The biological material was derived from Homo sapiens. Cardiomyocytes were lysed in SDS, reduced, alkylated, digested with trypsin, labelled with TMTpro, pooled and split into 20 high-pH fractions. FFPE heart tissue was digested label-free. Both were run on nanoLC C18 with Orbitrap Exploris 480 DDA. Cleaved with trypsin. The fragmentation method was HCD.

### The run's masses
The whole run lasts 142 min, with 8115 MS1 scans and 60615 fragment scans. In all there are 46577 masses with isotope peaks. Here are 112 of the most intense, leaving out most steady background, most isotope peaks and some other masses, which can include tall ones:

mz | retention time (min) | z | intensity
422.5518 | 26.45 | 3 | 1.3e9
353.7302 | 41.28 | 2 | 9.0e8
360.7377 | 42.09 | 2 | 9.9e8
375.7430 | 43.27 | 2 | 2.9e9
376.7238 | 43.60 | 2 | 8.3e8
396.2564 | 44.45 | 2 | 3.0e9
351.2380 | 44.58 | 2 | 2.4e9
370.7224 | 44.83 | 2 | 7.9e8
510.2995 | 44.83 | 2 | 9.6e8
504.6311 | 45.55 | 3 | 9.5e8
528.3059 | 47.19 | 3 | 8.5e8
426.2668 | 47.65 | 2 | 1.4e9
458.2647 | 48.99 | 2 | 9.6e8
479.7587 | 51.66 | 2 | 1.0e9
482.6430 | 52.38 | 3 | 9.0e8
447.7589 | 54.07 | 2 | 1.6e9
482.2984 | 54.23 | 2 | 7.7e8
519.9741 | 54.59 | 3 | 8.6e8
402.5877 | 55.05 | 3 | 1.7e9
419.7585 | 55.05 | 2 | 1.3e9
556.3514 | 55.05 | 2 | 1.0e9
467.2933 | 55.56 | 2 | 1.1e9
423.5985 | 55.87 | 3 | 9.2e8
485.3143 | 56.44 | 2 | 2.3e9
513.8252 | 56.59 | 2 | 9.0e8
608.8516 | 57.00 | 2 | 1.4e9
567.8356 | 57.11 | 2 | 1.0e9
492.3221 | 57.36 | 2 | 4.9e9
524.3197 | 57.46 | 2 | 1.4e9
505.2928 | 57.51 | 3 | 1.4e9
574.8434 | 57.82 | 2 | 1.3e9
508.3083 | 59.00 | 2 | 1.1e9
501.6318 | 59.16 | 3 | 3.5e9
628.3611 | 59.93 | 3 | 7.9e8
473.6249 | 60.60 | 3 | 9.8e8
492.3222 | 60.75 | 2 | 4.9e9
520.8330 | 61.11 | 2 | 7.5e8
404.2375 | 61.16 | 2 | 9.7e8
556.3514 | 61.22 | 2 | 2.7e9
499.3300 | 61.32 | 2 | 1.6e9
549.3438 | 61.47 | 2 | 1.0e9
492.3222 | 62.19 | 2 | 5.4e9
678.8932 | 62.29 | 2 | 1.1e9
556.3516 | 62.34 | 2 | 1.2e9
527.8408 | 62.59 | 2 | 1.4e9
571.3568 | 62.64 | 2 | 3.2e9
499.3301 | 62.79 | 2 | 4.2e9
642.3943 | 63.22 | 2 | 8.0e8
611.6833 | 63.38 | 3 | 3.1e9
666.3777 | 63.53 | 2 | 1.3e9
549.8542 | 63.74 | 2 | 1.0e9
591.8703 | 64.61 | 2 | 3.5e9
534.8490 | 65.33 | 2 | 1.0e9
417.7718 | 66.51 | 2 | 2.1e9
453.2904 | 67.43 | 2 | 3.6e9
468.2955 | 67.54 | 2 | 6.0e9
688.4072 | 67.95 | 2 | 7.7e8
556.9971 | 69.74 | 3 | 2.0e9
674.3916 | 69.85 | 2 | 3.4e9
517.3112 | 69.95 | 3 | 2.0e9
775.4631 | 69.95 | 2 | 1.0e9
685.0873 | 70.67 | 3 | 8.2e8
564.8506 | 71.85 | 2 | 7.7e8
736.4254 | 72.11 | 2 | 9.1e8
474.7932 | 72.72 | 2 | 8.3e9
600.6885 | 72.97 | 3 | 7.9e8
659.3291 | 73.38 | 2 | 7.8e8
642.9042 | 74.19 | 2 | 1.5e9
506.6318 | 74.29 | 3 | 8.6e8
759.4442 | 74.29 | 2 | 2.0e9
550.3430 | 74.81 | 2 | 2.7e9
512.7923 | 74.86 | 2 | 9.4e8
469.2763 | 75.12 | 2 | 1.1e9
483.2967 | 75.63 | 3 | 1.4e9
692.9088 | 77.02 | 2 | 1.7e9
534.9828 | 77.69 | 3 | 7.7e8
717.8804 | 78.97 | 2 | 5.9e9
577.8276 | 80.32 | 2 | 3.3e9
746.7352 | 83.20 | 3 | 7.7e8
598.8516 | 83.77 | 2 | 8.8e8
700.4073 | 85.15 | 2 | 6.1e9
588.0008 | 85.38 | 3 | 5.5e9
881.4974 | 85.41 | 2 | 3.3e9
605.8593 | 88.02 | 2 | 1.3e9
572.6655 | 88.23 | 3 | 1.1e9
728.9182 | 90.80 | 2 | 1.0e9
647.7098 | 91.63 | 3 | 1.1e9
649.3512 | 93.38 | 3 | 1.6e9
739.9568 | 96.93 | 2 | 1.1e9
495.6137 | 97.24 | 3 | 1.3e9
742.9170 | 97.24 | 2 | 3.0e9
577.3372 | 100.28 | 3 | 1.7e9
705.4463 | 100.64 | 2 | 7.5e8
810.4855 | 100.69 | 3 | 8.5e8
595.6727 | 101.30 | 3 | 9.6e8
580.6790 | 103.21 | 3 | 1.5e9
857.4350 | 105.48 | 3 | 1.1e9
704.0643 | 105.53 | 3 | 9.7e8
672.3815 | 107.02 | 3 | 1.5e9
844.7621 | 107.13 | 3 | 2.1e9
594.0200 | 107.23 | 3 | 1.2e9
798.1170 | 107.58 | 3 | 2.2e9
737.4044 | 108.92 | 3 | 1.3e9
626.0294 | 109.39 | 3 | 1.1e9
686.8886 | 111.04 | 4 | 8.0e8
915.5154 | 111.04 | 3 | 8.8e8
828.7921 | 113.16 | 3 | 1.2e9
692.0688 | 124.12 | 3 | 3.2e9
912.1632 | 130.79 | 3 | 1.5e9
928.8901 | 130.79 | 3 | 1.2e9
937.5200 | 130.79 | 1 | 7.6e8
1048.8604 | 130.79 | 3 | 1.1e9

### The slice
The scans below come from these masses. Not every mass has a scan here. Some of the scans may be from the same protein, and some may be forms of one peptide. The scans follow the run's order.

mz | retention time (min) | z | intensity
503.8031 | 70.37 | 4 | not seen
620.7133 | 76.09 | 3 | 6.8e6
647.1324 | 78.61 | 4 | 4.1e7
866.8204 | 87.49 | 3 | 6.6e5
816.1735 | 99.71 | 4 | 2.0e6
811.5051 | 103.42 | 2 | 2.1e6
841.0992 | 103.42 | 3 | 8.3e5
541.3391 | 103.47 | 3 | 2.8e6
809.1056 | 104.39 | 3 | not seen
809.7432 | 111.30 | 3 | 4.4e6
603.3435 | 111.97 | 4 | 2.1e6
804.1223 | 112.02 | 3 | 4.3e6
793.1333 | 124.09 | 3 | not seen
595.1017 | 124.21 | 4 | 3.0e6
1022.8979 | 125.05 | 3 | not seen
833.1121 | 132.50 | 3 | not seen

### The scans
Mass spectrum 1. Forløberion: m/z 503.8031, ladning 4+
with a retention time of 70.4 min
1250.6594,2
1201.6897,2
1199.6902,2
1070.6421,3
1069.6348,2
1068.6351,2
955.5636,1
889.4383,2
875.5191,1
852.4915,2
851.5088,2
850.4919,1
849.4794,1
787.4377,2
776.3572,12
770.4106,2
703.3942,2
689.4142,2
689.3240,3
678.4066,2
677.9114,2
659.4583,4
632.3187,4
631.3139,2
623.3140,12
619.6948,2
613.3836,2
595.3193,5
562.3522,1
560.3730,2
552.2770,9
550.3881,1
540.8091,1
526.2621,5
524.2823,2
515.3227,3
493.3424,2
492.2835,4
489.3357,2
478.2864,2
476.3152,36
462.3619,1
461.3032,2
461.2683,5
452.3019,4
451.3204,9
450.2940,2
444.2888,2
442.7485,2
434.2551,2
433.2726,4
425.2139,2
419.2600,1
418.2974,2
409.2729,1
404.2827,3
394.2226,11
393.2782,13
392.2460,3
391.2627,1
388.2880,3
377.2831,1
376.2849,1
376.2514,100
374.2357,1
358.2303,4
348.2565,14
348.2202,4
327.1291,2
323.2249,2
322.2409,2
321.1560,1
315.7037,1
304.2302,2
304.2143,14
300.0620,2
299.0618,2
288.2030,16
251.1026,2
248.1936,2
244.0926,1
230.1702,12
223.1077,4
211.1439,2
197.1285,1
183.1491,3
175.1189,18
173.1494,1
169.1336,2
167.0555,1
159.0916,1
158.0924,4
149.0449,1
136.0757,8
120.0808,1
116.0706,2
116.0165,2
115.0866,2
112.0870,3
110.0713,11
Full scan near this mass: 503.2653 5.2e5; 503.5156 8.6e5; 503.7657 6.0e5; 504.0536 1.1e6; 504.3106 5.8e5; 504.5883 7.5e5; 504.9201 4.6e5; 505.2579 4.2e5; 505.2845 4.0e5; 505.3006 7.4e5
Labelled peaks: 175.1189 y1 | 304.2143 y2++ | 515.3227 y6++ | 613.3836 y8++ | 787.4377 b4 | 394.2226 b4++ | 442.7485 b5++ | 492.2835 b6++ | 540.8091 b7++ | 703.3942 b10++ | 158.0924 y1-NH3 | 770.4106 b4-NH3 | 112.0870 R-NH3 immonium
Best match: [TMTpro]-RPNDPVPIPDK[TMTpro]R
Posterior probability: 0.90
Runners-up: n/a
From: Sin3 histone deacetylase corepressor complex component SDS3 (SUDS3, Q9H7L9)

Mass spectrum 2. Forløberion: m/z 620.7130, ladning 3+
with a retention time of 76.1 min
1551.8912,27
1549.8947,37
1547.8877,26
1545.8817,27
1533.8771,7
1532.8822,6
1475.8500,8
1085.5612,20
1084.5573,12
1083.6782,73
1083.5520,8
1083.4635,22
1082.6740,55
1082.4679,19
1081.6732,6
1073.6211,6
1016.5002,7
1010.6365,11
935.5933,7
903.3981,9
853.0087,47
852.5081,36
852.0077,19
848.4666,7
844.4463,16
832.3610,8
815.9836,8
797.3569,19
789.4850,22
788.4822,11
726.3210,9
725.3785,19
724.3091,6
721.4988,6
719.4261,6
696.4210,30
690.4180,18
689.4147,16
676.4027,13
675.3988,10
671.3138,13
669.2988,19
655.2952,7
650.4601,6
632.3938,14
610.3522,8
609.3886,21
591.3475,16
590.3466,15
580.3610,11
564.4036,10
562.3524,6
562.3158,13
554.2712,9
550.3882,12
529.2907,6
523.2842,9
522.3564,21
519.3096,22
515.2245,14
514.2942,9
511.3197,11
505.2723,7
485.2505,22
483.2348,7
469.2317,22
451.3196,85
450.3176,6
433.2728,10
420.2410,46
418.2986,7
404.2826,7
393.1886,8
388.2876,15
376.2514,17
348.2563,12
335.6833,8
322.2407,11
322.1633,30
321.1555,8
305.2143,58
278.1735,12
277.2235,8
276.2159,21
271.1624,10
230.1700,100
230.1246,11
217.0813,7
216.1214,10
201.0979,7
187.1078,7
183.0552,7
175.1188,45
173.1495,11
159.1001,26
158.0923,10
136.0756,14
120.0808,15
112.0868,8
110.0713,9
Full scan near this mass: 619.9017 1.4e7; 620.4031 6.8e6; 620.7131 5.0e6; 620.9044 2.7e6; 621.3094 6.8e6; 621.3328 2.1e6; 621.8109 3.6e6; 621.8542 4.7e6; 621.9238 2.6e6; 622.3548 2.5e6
Labelled peaks: 451.3196 y1 | 580.3610 y2 | 420.2410 b1 | 519.3096 b2 | 632.3938 b3 | 719.4261 b4 | 848.4666 b5 | 562.3524 y2-H2O | 305.2143 tag ion
Best match: [TMTpro]-DVLSEK[TMTpro]EK[TMTpro]
Posterior probability: 0.90
Runners-up: n/a
From: Regulation of nuclear pre-mRNA domain-containing protein 1B (RPRD1B, Q9NQG5)

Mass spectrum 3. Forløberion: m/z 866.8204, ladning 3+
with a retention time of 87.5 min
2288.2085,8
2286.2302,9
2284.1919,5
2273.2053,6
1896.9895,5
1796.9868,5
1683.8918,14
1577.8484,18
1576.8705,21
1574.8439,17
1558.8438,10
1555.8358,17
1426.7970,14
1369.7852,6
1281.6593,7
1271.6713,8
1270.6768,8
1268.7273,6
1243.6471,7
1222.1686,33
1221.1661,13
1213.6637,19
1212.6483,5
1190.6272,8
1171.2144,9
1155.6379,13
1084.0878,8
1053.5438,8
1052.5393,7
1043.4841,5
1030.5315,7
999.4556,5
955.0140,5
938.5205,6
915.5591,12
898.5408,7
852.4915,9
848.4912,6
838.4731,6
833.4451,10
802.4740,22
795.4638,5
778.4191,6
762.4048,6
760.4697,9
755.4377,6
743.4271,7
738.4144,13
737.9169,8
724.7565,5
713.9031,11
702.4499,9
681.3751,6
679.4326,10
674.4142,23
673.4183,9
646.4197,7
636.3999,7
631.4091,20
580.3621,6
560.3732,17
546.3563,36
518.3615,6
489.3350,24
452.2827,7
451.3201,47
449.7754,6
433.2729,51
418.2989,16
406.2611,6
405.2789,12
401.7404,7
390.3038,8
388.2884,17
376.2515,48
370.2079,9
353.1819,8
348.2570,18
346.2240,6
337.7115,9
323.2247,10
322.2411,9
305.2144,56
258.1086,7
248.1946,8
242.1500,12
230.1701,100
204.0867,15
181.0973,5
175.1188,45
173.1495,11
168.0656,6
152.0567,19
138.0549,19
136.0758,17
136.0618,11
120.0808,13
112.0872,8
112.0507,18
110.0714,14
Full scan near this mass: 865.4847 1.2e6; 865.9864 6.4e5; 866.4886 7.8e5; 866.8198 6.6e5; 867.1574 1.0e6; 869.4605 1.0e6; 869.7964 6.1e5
Labelled peaks: 175.1188 y1 | 898.5408 y4 | 449.7754 y4++ | 1155.6379 y6 | 1268.7273 y7 | 1369.7852 y8 | 1426.7970 y9 | 713.9031 y9++ | 1555.8358 y10 | 778.4191 y10++ | 1683.8918 y11 | 1796.9868 y12 | 433.2729 b1 | 546.3563 b2 | 674.4142 b3 | 802.4740 b4 | 915.5591 b5 | 833.4451 y11-H2O++ | 405.2789 a1 | 518.3615 a2 | 646.4197 a3 | 370.2079 LQQ internal | 112.0872 R-NH3 immonium | 136.0758 Y immonium | 305.2144 tag ion
Best match: [TMTpro]-QLQQLQEGTLQEYQK[TMTpro]R
Posterior probability: 0.99
Runners-up: n/a
From: Sin3 histone deacetylase corepressor complex component SDS3 (SUDS3, Q9H7L9)

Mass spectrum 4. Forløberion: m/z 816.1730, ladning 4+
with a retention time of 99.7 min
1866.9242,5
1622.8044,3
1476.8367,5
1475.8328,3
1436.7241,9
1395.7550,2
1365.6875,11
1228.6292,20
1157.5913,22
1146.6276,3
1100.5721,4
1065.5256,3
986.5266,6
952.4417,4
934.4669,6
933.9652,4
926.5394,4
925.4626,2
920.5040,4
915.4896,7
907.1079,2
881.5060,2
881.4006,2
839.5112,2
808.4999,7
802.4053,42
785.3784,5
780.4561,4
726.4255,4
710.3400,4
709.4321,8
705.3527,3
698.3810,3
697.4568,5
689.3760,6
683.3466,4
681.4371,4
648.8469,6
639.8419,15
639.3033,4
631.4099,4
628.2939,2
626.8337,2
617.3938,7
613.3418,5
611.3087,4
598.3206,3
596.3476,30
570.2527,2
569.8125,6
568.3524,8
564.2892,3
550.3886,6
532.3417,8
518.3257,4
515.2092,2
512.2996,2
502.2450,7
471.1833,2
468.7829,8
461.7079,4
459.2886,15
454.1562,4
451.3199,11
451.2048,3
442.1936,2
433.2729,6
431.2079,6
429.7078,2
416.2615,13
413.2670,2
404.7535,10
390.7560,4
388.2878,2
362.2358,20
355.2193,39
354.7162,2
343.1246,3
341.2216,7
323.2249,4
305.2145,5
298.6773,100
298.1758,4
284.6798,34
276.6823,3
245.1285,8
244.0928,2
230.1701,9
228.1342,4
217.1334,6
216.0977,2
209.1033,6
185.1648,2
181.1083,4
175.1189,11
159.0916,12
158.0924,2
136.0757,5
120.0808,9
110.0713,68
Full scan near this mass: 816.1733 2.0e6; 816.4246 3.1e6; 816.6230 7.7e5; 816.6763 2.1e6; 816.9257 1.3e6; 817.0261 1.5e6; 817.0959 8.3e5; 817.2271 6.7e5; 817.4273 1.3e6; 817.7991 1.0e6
Labelled peaks: 175.1189 y1 | 416.2615 y3 | 705.3527 y6 | 802.4053 y7 | 915.4896 y8 | 986.5266 y9 | 1100.5721 y10 | 1157.5913 y11 | 1228.6292 y12 | 1365.6875 y13 | 683.3466 y13++ | 1436.7241 y14 | 1622.8044 y15 | 1866.9242 y17 | 933.9652 y17++ | 362.2358 b1 | 459.2886 b2 | 596.3476 b3 | 298.6773 b3++ | 709.4321 b4 | 355.2193 b4++ | 808.4999 b5 | 404.7535 b5++ | 468.7829 b6++ | 512.2996 b7++ | 569.8125 b8++ | 598.3206 b9++ | 648.8469 b10++ | 1395.7550 b11 | 698.3810 b11++ | 158.0924 y1-NH3 | 785.3784 y7-NH3 | 639.8419 b10-H2O++ | 689.3760 b11-H2O++ | 568.3524 a3 | 681.4371 a4 | 181.1083 AH-CO internal | 209.1033 AH internal | 216.0977 QS internal | 217.1334 PF-CO internal | 228.1342 VQ internal | 244.0928 DQ internal | 245.1285 PF internal | 298.1758 TVP internal | 431.2079 PFW internal | 502.2450 PFWA internal | 515.2092 PSSDQ internal | 628.2939 PSSDQI internal | 639.3033 PFWAH internal | 710.3400 PFWAHA internal | 110.0713 H immonium | 120.0808 F immonium | 159.0916 W immonium | 305.2145 tag ion | 934.4669 y17++ isotope
Best match: [TMTpro]-GPHLVQSDGTVPFWAHAGNAIPSSDQIR
Posterior probability: 0.99
Runners-up: n/a
From: Protein ERGIC-53 (LMAN1, P49257)

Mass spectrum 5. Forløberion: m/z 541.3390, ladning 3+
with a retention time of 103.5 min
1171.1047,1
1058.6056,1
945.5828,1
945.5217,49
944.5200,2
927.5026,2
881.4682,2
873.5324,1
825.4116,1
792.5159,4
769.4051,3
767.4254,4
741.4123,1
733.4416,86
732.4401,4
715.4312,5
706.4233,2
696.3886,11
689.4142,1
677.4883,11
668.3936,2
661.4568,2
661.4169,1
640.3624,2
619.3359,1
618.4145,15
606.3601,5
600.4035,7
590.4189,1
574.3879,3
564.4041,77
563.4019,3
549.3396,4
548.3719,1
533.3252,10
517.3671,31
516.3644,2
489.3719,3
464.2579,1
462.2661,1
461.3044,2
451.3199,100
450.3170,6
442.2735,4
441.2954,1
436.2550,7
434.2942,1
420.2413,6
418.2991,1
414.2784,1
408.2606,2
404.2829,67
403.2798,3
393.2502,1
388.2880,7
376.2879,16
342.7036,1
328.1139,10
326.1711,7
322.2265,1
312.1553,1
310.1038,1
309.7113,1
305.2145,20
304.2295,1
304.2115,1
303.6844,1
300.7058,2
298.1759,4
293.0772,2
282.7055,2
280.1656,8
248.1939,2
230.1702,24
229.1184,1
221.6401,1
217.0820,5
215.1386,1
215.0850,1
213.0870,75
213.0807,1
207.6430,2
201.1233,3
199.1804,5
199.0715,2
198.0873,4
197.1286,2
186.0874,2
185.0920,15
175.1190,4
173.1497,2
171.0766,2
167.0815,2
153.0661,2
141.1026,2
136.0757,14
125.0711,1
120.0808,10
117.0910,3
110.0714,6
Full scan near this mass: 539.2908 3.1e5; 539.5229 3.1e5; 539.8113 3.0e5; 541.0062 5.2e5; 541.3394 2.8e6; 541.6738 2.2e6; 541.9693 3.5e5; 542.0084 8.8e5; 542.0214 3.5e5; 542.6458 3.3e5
Labelled peaks: 451.3199 y1 | 564.4041 y2 | 282.7055 y2++ | 677.4883 y3 | 792.5159 y4 | 404.2829 b1 | 517.3671 b2 | 618.4145 b3 | 733.4416 b4 | 945.5217 b6 | 1058.6056 b7 | 434.2942 y1-NH3 | 600.4035 b3-H2O | 715.4312 b4-H2O | 927.5026 b6-H2O | 376.2879 a1 | 489.3719 a2 | 590.4189 a3 | 185.0920 DP-CO internal | 197.1286 IT-H2O internal | 199.0715 TD-H2O internal | 201.1233 DI-CO internal | 213.0870 DP internal | 215.1386 IT internal | 217.0820 TD internal | 229.1184 DI internal | 326.1711 PDI internal | 328.1139 DPD internal | 305.2145 tag ion
Best match: [TMTpro]-VITDPDILK[TMTpro]
Posterior probability: 0.99
Runners-up: n/a
From: Diacylglycerol kinase alpha (DGKA, P23743)

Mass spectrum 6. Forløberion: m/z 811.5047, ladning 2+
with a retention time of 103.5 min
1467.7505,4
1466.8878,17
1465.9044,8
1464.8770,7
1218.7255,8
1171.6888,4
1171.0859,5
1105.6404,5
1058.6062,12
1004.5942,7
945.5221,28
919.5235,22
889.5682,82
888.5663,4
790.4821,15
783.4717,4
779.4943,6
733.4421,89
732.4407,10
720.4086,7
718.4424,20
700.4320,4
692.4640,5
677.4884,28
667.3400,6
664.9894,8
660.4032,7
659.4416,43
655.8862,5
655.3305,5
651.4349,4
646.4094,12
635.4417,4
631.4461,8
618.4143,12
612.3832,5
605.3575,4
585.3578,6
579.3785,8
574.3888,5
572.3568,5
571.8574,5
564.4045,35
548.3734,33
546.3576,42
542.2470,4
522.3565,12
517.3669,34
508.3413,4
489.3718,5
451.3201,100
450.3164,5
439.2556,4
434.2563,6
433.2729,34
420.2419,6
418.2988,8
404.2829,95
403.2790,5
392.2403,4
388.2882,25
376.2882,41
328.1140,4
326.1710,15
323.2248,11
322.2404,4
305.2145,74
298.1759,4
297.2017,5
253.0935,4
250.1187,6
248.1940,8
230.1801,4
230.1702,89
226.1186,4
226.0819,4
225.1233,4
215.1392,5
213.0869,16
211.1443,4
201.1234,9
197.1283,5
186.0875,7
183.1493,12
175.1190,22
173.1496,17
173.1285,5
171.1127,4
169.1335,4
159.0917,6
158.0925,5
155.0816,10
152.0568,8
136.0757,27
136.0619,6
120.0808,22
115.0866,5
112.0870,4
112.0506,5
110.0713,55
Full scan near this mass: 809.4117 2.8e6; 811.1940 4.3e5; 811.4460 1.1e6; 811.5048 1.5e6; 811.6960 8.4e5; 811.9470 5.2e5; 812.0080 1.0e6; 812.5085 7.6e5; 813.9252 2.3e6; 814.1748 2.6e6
Same neutral mass as scan 5, in a different charge state and at about the same time. Shared peaks include scan 5's b2, b3, b4, b6, b7, y1, y2 and y3.
Labelled peaks: 451.3201 y1 | 564.4045 y2 | 677.4884 y3 | 889.5682 y5 | 1004.5942 y6 | 1105.6404 y7 | 1218.7255 y8 | 404.2829 b1 | 517.3669 b2 | 618.4143 b3 | 733.4421 b4 | 945.5221 b6 | 1058.6062 b7 | 1171.6888 b8 | 376.2882 a1 | 489.3718 a2 | 326.1710 PDI internal | 328.1140 DPD internal | 439.2556 PDIL internal | 305.2145 tag ion
Best match: [TMTpro]-VITDPDILK[TMTpro]
Posterior probability: 0.99
Runners-up: n/a
From: Diacylglycerol kinase alpha (DGKA, P23743)

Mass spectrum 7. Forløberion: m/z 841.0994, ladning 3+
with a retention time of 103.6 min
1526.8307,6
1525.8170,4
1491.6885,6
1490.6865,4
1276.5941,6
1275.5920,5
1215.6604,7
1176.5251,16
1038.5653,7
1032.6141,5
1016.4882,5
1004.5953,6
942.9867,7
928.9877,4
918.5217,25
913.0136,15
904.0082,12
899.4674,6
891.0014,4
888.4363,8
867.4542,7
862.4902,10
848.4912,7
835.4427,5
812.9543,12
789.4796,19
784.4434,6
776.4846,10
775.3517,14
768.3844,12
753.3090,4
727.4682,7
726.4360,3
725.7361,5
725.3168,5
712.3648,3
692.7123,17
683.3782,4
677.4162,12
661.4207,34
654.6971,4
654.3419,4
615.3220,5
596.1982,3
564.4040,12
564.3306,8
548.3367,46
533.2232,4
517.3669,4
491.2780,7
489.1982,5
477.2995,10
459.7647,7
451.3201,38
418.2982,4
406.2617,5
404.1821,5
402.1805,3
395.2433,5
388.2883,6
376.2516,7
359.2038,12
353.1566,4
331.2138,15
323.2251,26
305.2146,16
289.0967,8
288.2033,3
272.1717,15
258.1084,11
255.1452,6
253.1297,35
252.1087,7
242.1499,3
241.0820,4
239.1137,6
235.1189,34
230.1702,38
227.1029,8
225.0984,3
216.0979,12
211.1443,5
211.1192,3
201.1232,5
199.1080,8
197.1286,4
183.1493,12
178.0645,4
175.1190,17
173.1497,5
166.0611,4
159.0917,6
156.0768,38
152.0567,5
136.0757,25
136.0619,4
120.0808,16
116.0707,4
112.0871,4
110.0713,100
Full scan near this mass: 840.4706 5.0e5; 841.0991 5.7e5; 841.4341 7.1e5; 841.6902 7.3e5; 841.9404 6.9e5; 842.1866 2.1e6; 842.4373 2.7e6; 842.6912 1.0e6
Labelled peaks: 175.1190 y1 | 272.1717 y2 | 359.2038 y3 | 615.3220 y5 | 775.3517 y6 | 888.4363 y7 | 1016.4882 y8 | 1176.5251 y9 | 1275.5920 y10 | 1490.6865 y12 | 376.2516 b1 | 477.2995 b2 | 548.3367 b3 | 661.4207 b4 | 789.4796 b5 | 918.5217 b6 | 255.1452 y2-NH3 | 402.1805 C[Carbamidomethyl]QL internal | 112.0871 R-NH3 immonium | 305.2146 tag ion | 1276.5941 y10 isotope | 1491.6885 y12 isotope
Best match: [TMTpro]-ATALQEISQVC[Carbamidomethyl]QLC[Carbamidomethyl]QQSPR
Posterior probability: 0.99
Runners-up: n/a
From: MAU2 chromatid cohesion factor homolog (MAU2, Q9Y6X3)

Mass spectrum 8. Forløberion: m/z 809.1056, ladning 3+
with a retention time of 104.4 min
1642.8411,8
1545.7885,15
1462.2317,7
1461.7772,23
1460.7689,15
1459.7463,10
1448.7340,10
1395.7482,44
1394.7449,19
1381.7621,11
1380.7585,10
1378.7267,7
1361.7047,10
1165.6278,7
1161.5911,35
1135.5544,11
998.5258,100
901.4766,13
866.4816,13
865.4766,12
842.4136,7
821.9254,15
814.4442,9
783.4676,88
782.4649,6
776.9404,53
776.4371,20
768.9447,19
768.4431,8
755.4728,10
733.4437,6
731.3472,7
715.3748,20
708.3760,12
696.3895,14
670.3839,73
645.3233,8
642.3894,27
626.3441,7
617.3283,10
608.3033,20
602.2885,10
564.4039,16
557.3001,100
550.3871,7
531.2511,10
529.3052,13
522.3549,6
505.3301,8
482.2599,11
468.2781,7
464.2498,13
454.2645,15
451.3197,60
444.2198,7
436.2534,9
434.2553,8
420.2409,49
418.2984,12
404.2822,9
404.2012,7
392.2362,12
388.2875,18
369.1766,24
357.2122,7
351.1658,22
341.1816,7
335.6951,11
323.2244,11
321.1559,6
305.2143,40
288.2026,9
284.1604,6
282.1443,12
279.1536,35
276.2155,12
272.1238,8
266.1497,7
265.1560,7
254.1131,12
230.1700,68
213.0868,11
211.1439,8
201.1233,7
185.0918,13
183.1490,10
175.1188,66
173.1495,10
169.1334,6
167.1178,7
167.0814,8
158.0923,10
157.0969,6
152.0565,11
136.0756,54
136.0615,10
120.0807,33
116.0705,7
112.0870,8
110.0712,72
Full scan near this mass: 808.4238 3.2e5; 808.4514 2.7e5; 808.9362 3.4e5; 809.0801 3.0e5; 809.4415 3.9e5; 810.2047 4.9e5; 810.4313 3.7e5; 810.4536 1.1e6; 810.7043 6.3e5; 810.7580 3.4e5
Labelled peaks: 175.1188 y1 | 444.2198 y4 | 531.2511 y5 | 602.2885 y6 | 715.3748 y7 | 814.4442 y8 | 901.4766 y9 | 998.5258 y10 | 1161.5911 y11 | 1361.7047 y13 | 1448.7340 y14 | 1545.7885 y15 | 1642.8411 y16 | 821.9254 y16++ | 420.2409 b1 | 557.3001 b2 | 279.1536 b2++ | 670.3839 b3 | 335.6951 b3++ | 783.4676 b4 | 392.2362 b4++ | 158.0923 y1-NH3 | 529.3052 a2 | 642.3894 a3 | 755.4728 a4 | 157.0969 PS-CO internal | 167.0814 PS-H2O internal | 183.1490 LP-CO internal | 185.0918 PS internal | 201.1233 SI internal | 211.1439 LP internal | 213.0868 PD internal | 254.1131 PSS-H2O internal | 266.1497 PSV-H2O internal | 272.1238 PSS internal | 282.1443 PPS internal | 284.1604 PSV internal | 369.1766 PPSS internal | 468.2781 PSVLA internal | 482.2599 PPSSI internal | 645.3233 PPSSIY internal | 110.0712 H immonium | 112.0870 R-NH3 immonium | 136.0756 Y immonium | 305.2143 tag ion
Best match: [TMTpro]-DHILPPSSIYPSVLASGPDR
Posterior probability: 0.99
Runners-up: n/a
From: Diacylglycerol kinase alpha (DGKA, P23743)

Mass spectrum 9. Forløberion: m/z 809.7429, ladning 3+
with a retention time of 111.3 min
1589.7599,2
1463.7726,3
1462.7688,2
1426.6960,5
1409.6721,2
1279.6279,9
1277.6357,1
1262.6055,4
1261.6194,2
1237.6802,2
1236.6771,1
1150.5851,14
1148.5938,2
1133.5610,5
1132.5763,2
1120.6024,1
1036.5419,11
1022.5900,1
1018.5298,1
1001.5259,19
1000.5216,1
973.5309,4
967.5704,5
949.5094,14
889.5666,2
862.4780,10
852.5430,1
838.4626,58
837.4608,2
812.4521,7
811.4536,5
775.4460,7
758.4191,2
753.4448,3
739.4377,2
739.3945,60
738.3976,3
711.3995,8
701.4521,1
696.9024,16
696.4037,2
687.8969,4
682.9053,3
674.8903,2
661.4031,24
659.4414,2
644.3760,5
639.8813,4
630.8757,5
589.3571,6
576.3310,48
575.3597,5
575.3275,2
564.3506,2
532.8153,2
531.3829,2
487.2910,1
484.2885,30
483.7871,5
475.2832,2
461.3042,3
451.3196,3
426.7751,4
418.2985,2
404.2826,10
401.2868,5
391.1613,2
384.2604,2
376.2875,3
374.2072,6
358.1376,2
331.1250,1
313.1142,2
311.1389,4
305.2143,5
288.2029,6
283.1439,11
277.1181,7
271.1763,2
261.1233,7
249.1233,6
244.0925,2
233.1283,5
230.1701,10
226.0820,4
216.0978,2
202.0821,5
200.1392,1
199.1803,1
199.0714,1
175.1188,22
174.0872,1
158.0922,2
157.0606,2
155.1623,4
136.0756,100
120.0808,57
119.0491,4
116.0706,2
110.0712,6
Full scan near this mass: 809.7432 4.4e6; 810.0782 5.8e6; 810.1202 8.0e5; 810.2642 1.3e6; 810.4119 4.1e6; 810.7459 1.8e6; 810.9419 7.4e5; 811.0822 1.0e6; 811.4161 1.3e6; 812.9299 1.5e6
Labelled peaks: 175.1188 y1 | 288.2029 y2 | 401.2868 y3 | 564.3506 y4 | 661.4031 y5 | 775.4460 y6 | 862.4780 y7 | 949.5094 y8 | 1036.5419 y9 | 1150.5851 y10 | 1279.6279 y11 | 1426.6960 y12 | 1589.7599 y13 | 404.2826 b1 | 461.3042 b2 | 576.3310 b3 | 739.3945 b4 | 838.4626 b5 | 1001.5259 b6 | 1148.5938 b7 | 1277.6357 b8 | 158.0922 y1-NH3 | 271.1763 y2-NH3 | 384.2604 y3-NH3 | 644.3760 y5-NH3 | 758.4191 y6-NH3 | 1018.5298 y9-H2O | 1132.5763 y10-H2O | 1133.5610 y10-NH3 | 1261.6194 y11-H2O | 1262.6055 y11-NH3 | 1409.6721 y12-NH3 | 376.2875 a1 | 711.3995 a4 | 973.5309 a6 | 1120.6024 a7 | 174.0872 NS-CO internal | 202.0821 NS internal | 216.0978 EN-CO internal | 226.0820 EN-H2O internal | 233.1283 PY-CO internal | 244.0925 EN internal | 249.1233 FE-CO internal | 261.1233 PY internal | 277.1181 FE internal | 283.1439 YF-CO internal | 311.1389 YF internal | 313.1142 ENS-H2O internal | 331.1250 ENS internal | 374.2072 PYL internal | 391.1613 FEN internal | 487.2910 PYLI internal | 120.0808 F immonium | 136.0756 Y immonium | 305.2143 tag ion
Best match: [TMTpro]-VGDYVYFENSSSNPYLIR
Posterior probability: 0.99
Runners-up: n/a
From: Metastasis-associated protein MTA3 (MTA3, Q9BTC8) (or a close relative)

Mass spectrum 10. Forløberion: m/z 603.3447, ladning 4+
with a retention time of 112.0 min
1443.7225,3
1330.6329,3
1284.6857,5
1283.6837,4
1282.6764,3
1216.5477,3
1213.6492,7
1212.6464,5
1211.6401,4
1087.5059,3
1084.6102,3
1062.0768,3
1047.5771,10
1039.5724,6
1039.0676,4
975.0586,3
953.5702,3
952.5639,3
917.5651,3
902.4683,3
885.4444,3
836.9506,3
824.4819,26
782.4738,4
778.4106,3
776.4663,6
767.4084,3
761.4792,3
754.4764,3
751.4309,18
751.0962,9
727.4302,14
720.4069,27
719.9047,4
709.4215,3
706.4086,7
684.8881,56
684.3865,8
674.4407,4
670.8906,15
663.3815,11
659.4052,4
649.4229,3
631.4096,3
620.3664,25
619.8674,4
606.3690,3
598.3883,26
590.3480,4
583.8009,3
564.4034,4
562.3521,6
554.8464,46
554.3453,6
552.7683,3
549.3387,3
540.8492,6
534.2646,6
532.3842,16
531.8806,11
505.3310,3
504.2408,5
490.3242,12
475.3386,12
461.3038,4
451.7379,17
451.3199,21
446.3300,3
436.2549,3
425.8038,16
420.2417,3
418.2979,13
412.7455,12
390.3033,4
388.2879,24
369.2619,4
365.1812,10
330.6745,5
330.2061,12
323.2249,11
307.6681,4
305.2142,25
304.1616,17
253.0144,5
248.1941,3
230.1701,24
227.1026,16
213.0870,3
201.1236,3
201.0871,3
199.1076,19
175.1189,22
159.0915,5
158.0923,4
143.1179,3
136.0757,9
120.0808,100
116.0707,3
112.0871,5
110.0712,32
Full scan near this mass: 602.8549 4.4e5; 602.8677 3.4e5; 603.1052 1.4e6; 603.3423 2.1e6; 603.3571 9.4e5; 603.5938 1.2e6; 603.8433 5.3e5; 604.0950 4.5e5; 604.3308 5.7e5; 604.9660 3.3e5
Labelled peaks: 598.3883 y2 | 727.4302 y3 | 824.4819 y4 | 412.7455 y4++ | 418.2979 b1 | 425.8038 b2++ | 490.3242 b3++ | 554.8464 b4++ | 620.3664 b5++ | 684.8881 b6++ | 720.4069 b7++ | 709.4215 y3-H2O | 390.3033 a1 | 659.4052 PEK[TMTpro] internal | 120.0808 F immonium | 305.2142 tag ion
Best match: [TMTpro]-IK[TMTpro]EEMEAFPEK[TMTpro]F
Posterior probability: 0.99
Runners-up: n/a
From: Proteasome assembly chaperone 4 (PSMG4, Q5JS54)

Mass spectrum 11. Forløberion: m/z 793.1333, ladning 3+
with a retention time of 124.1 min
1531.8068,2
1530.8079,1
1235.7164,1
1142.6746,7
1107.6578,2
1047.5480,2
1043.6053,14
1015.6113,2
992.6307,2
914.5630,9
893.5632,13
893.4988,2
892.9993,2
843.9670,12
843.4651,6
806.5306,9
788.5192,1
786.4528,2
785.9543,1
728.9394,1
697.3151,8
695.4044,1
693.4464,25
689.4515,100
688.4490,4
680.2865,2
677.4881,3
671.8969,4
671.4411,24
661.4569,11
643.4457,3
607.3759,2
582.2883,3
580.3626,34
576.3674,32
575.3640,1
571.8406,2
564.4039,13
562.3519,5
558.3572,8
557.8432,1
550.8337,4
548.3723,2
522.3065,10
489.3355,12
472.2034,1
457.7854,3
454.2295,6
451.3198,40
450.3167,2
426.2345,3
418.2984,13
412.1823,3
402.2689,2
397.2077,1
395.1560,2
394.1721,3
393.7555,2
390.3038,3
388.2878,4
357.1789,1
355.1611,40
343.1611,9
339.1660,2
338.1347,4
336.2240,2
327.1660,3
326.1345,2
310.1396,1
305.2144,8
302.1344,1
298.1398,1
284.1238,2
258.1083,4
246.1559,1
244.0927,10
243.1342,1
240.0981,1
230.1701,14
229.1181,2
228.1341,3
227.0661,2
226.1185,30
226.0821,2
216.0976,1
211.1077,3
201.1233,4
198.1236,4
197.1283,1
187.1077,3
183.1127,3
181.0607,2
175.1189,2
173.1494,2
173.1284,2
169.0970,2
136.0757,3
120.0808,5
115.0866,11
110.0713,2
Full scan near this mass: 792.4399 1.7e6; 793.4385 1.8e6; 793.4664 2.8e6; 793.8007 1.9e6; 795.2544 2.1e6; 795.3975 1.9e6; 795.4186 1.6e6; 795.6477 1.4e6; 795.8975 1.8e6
Labelled peaks: 451.3198 y1 | 580.3626 y2 | 693.4464 y3 | 806.5306 y4 | 893.5632 y5 | 992.6307 y6 | 1107.6578 y7 | 1235.7164 y8 | 418.2984 b1 | 489.3355 b2 | 576.3674 b3 | 689.4515 b4 | 914.5630 b6 | 1043.6053 b7 | 1142.6746 b8 | 562.3519 y2-H2O | 788.5192 y4-H2O | 892.9993 y13-NH3++ | 558.3572 b3-H2O | 671.4411 b4-H2O | 390.3038 a1 | 548.3723 a3 | 661.4569 a4 | 1015.6113 a7 | 169.0970 VS-H2O internal | 173.1284 SL-CO internal | 183.1127 SL-H2O internal | 187.1077 VS internal | 198.1236 PQ-CO internal | 201.1233 SL internal | 211.1077 EV-H2O internal | 216.0976 QD-CO internal | 226.1185 PQ internal | 228.1341 VQ internal | 229.1181 EV internal | 240.0981 QE-H2O internal | 243.1342 LE internal | 244.0927 QD internal | 258.1083 QE internal | 284.1238 DVS-H2O internal | 302.1344 DVS internal | 339.1660 QEV-H2O internal | 343.1611 VQD internal | 355.1611 PQE internal | 357.1789 QEV internal | 426.2345 SLPQ internal | 454.2295 PQEV internal | 472.2034 EVQD internal | 582.2883 PQEVQ internal | 697.3151 PQEVQD internal | 305.2144 tag ion | 893.4988 y13-NH3++ isotope
Best match: [TMTpro]-IASLPQEVQDVSLLEK[TMTpro]
Posterior probability: 0.99
Runners-up: n/a
From: Regulation of nuclear pre-mRNA domain-containing protein 1B (RPRD1B, Q9NQG5)

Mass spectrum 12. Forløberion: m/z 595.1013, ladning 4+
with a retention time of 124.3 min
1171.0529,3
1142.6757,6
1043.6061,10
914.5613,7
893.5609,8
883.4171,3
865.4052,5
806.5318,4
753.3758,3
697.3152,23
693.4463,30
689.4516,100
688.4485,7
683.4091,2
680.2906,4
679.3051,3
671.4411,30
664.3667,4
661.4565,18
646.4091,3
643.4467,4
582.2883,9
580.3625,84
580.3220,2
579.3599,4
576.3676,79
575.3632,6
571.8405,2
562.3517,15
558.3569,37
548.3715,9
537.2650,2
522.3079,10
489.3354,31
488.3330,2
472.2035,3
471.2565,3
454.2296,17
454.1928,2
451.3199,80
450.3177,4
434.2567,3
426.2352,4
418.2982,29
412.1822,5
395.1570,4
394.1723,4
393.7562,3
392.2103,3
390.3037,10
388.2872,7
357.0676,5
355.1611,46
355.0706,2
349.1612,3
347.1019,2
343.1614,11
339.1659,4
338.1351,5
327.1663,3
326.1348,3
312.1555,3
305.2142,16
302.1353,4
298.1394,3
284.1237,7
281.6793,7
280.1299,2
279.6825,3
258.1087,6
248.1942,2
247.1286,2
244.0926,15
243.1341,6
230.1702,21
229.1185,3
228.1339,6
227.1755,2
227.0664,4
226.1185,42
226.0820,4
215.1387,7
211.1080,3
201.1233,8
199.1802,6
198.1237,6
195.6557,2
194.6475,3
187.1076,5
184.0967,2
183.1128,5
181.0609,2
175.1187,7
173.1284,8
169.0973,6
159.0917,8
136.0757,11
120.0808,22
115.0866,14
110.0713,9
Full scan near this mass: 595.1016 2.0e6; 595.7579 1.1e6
The same neutral mass as scan 11, in a different charge state and at about the same time. Shared peaks include that scan's b6, b7, b8, y1, y2, y3, y4 and y5.
Labelled peaks: 451.3199 y1 | 580.3625 y2 | 693.4463 y3 | 806.5318 y4 | 893.5609 y5 | 418.2982 b1 | 489.3354 b2 | 576.3676 b3 | 689.4516 b4 | 914.5613 b6 | 1043.6061 b7 | 1142.6757 b8 | 562.3517 y2-H2O | 281.6793 y2-H2O++ | 558.3569 b3-H2O | 671.4411 b4-H2O | 390.3037 a1 | 548.3715 a3 | 661.4565 a4 | 169.0973 VS-H2O internal | 173.1284 SL-CO internal | 183.1128 SL-H2O internal | 187.1076 VS internal | 198.1237 PQ-CO internal | 199.1802 LL-CO internal | 201.1233 SL internal | 211.1080 EV-H2O internal | 215.1387 LE-CO internal | 226.1185 PQ internal | 227.1755 LL internal | 228.1339 VQ internal | 229.1185 EV internal | 243.1341 LE internal | 244.0926 QD internal | 258.1087 QE internal | 284.1237 DVS-H2O internal | 302.1353 DVS internal | 343.1614 VQD internal | 355.1611 PQE internal | 426.2352 SLPQ internal | 454.2296 PQEV internal | 472.2035 EVQD internal | 582.2883 PQEVQ internal | 697.3152 PQEVQD internal | 305.2142 tag ion
Best match: [TMTpro]-IASLPQEVQDVSLLEK[TMTpro]
Posterior probability: 0.99
Runners-up: n/a
From: Regulation of nuclear pre-mRNA domain-containing protein 1B (RPRD1B, Q9NQG5)

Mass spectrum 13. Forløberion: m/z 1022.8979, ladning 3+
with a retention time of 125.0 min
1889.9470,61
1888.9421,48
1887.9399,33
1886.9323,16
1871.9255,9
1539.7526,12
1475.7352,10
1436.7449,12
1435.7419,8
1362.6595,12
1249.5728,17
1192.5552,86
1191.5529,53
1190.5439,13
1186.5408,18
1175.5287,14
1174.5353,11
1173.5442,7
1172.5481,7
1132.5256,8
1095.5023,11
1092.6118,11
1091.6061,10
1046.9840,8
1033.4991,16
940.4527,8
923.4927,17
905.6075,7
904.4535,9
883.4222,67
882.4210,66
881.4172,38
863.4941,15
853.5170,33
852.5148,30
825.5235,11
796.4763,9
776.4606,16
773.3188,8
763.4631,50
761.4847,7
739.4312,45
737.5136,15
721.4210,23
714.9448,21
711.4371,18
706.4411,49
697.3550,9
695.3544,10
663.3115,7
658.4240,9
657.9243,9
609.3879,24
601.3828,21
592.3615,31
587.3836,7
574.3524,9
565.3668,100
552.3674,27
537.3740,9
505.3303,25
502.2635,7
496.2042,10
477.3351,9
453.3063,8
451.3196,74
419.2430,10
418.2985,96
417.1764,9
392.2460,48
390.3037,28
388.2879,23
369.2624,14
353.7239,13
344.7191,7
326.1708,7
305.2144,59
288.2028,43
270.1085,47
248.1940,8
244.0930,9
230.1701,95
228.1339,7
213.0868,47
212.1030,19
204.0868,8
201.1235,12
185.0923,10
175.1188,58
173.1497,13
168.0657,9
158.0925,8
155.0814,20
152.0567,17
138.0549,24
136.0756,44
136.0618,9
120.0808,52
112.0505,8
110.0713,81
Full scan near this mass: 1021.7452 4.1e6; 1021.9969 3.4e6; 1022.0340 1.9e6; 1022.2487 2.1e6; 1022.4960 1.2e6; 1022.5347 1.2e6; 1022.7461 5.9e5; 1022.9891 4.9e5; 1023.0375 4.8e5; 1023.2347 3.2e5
Labelled peaks: 175.1188 y1 | 288.2028 y2 | 663.3115 y5 | 904.4535 y7 | 1033.4991 y8 | 1249.5728 y10 | 1362.6595 y11 | 1475.7352 y12 | 737.5136 b1 | 369.2624 b1++ | 905.6075 b3 | 453.3063 b3++ | 601.3828 b6++ | 657.9243 b7++ | 714.9448 b8++ | 796.4763 b9++ | 158.0925 y1-NH3 | 136.0756 Y immonium | 305.2144 tag ion | 658.4240 b7++ isotope
Best match: [TMTpro]-K[TMTpro]PAPAQLNYLLTDEQIMEDLR
Posterior probability: 0.99
Runners-up: n/a
From: Sin3 histone deacetylase corepressor complex component SDS3 (SUDS3, Q9H7L9)
Probably mixed in: [TMTpro]-SISFIPPDGEFELMR, charge 2, m/z 1021.53; its peaks: 419.2430 y3 | 505.3303 b2 | 592.3615 b3 | 695.3544 y5 | 739.4312 b4 | 852.5148 b5 | 881.4172 y7 | 1190.5439 y10

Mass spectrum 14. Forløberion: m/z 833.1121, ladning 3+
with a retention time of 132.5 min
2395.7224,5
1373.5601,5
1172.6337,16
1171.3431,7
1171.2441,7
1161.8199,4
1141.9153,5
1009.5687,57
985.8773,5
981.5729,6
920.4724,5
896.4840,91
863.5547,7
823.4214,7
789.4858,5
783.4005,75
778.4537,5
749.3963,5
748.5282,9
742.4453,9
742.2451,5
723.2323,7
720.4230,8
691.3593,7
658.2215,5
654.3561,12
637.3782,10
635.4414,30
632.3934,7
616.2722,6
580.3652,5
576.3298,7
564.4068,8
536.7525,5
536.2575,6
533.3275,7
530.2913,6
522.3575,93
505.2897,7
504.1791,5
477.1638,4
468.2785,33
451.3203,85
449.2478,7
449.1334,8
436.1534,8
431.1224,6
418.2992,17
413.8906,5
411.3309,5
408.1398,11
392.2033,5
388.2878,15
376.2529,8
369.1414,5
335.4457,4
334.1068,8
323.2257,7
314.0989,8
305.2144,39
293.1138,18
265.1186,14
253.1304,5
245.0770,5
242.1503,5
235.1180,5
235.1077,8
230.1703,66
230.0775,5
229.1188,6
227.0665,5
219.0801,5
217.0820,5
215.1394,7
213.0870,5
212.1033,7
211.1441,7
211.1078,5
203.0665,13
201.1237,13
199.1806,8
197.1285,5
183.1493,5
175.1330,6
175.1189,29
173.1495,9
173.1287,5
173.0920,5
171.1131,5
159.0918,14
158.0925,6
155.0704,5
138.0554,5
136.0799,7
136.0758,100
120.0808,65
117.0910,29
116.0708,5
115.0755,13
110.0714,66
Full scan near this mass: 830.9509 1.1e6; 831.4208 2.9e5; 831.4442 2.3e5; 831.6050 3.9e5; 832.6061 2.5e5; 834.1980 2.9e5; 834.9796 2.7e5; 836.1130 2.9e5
Labelled peaks: 451.3203 y1 | 522.3575 y2 | 635.4414 y3 | 748.5282 y4 | 863.5547 y5 | 468.2785 b1 | 654.3561 b2 | 783.4005 b3 | 896.4840 b4 | 1009.5687 b5 | 1172.6337 b6 | 981.5729 a5 | 201.1237 DL-CO internal | 203.0665 DS internal | 217.0820 ED-CO internal | 219.0801 SM internal | 227.0665 ED-H2O internal | 229.1188 DL internal | 245.0770 ED internal | 265.1186 YE-CO internal | 293.1138 YE internal | 334.1068 DSM internal | 408.1398 YED internal | 449.1334 DSMD internal | 136.0758 Y immonium | 159.0918 W immonium | 305.2144 tag ion
Best match: [TMTpro]-YWELIYEDSMDLIAK[TMTpro]
Posterior probability: 0.99
Runners-up: n/a
From: Citrate synthase, mitochondrial (CS, O75390)

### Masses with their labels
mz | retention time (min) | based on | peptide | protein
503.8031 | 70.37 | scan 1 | [TMTpro]-RPNDPVPIPDK[TMTpro]R | SUDS3
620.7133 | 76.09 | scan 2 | [TMTpro]-DVLSEK[TMTpro]EK[TMTpro] | RPRD1B
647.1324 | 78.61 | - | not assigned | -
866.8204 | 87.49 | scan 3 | [TMTpro]-QLQQLQEGTLQEYQK[TMTpro]R | SUDS3
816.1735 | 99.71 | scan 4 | [TMTpro]-GPHLVQSDGTVPFWAHAGNAIPSSDQIR | LMAN1
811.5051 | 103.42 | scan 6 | [TMTpro]-VITDPDILK[TMTpro] | DGKA
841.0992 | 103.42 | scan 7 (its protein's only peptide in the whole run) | [TMTpro]-ATALQEISQVC[Carbamidomethyl]QLC[Carbamidomethyl]QQSPR | MAU2 (rests on one peptide)
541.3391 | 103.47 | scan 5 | [TMTpro]-VITDPDILK[TMTpro] | DGKA
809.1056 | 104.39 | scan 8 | [TMTpro]-DHILPPSSIYPSVLASGPDR | DGKA
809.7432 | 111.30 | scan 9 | [TMTpro]-VGDYVYFENSSSNPYLIR | MTA3 (or a close relative)
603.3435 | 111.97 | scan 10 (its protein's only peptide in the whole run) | [TMTpro]-IK[TMTpro]EEMEAFPEK[TMTpro]F | PSMG4 (rests on one peptide)
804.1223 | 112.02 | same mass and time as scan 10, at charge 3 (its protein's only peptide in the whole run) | [TMTpro]-IK[TMTpro]EEMEAFPEK[TMTpro]F | PSMG4 (rests on one peptide)
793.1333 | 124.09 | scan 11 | [TMTpro]-IASLPQEVQDVSLLEK[TMTpro] | RPRD1B
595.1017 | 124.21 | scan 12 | [TMTpro]-IASLPQEVQDVSLLEK[TMTpro] | RPRD1B
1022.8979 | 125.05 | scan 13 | [TMTpro]-K[TMTpro]PAPAQLNYLLTDEQIMEDLR | SUDS3
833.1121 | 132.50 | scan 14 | [TMTpro]-YWELIYEDSMDLIAK[TMTpro] | CS

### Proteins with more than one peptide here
- Scans 1, 3 and 13: 3 peptides of Sin3 histone deacetylase corepressor complex component SDS3 (SUDS3, Q9H7L9). These scans cover residues 83-98, 188-199 and 201-221 of its 328 residues.
- Scans 2, 11 and 12: 2 peptides of Regulation of nuclear pre-mRNA domain-containing protein 1B (RPRD1B, Q9NQG5). These scans cover residues 201-216 and 267-274 of its 326 residues.
- Scans 5, 6 and 8: 2 peptides of Diacylglycerol kinase alpha (DGKA, P23743). These scans cover residues 326-345 and 635-643 of its 735 residues.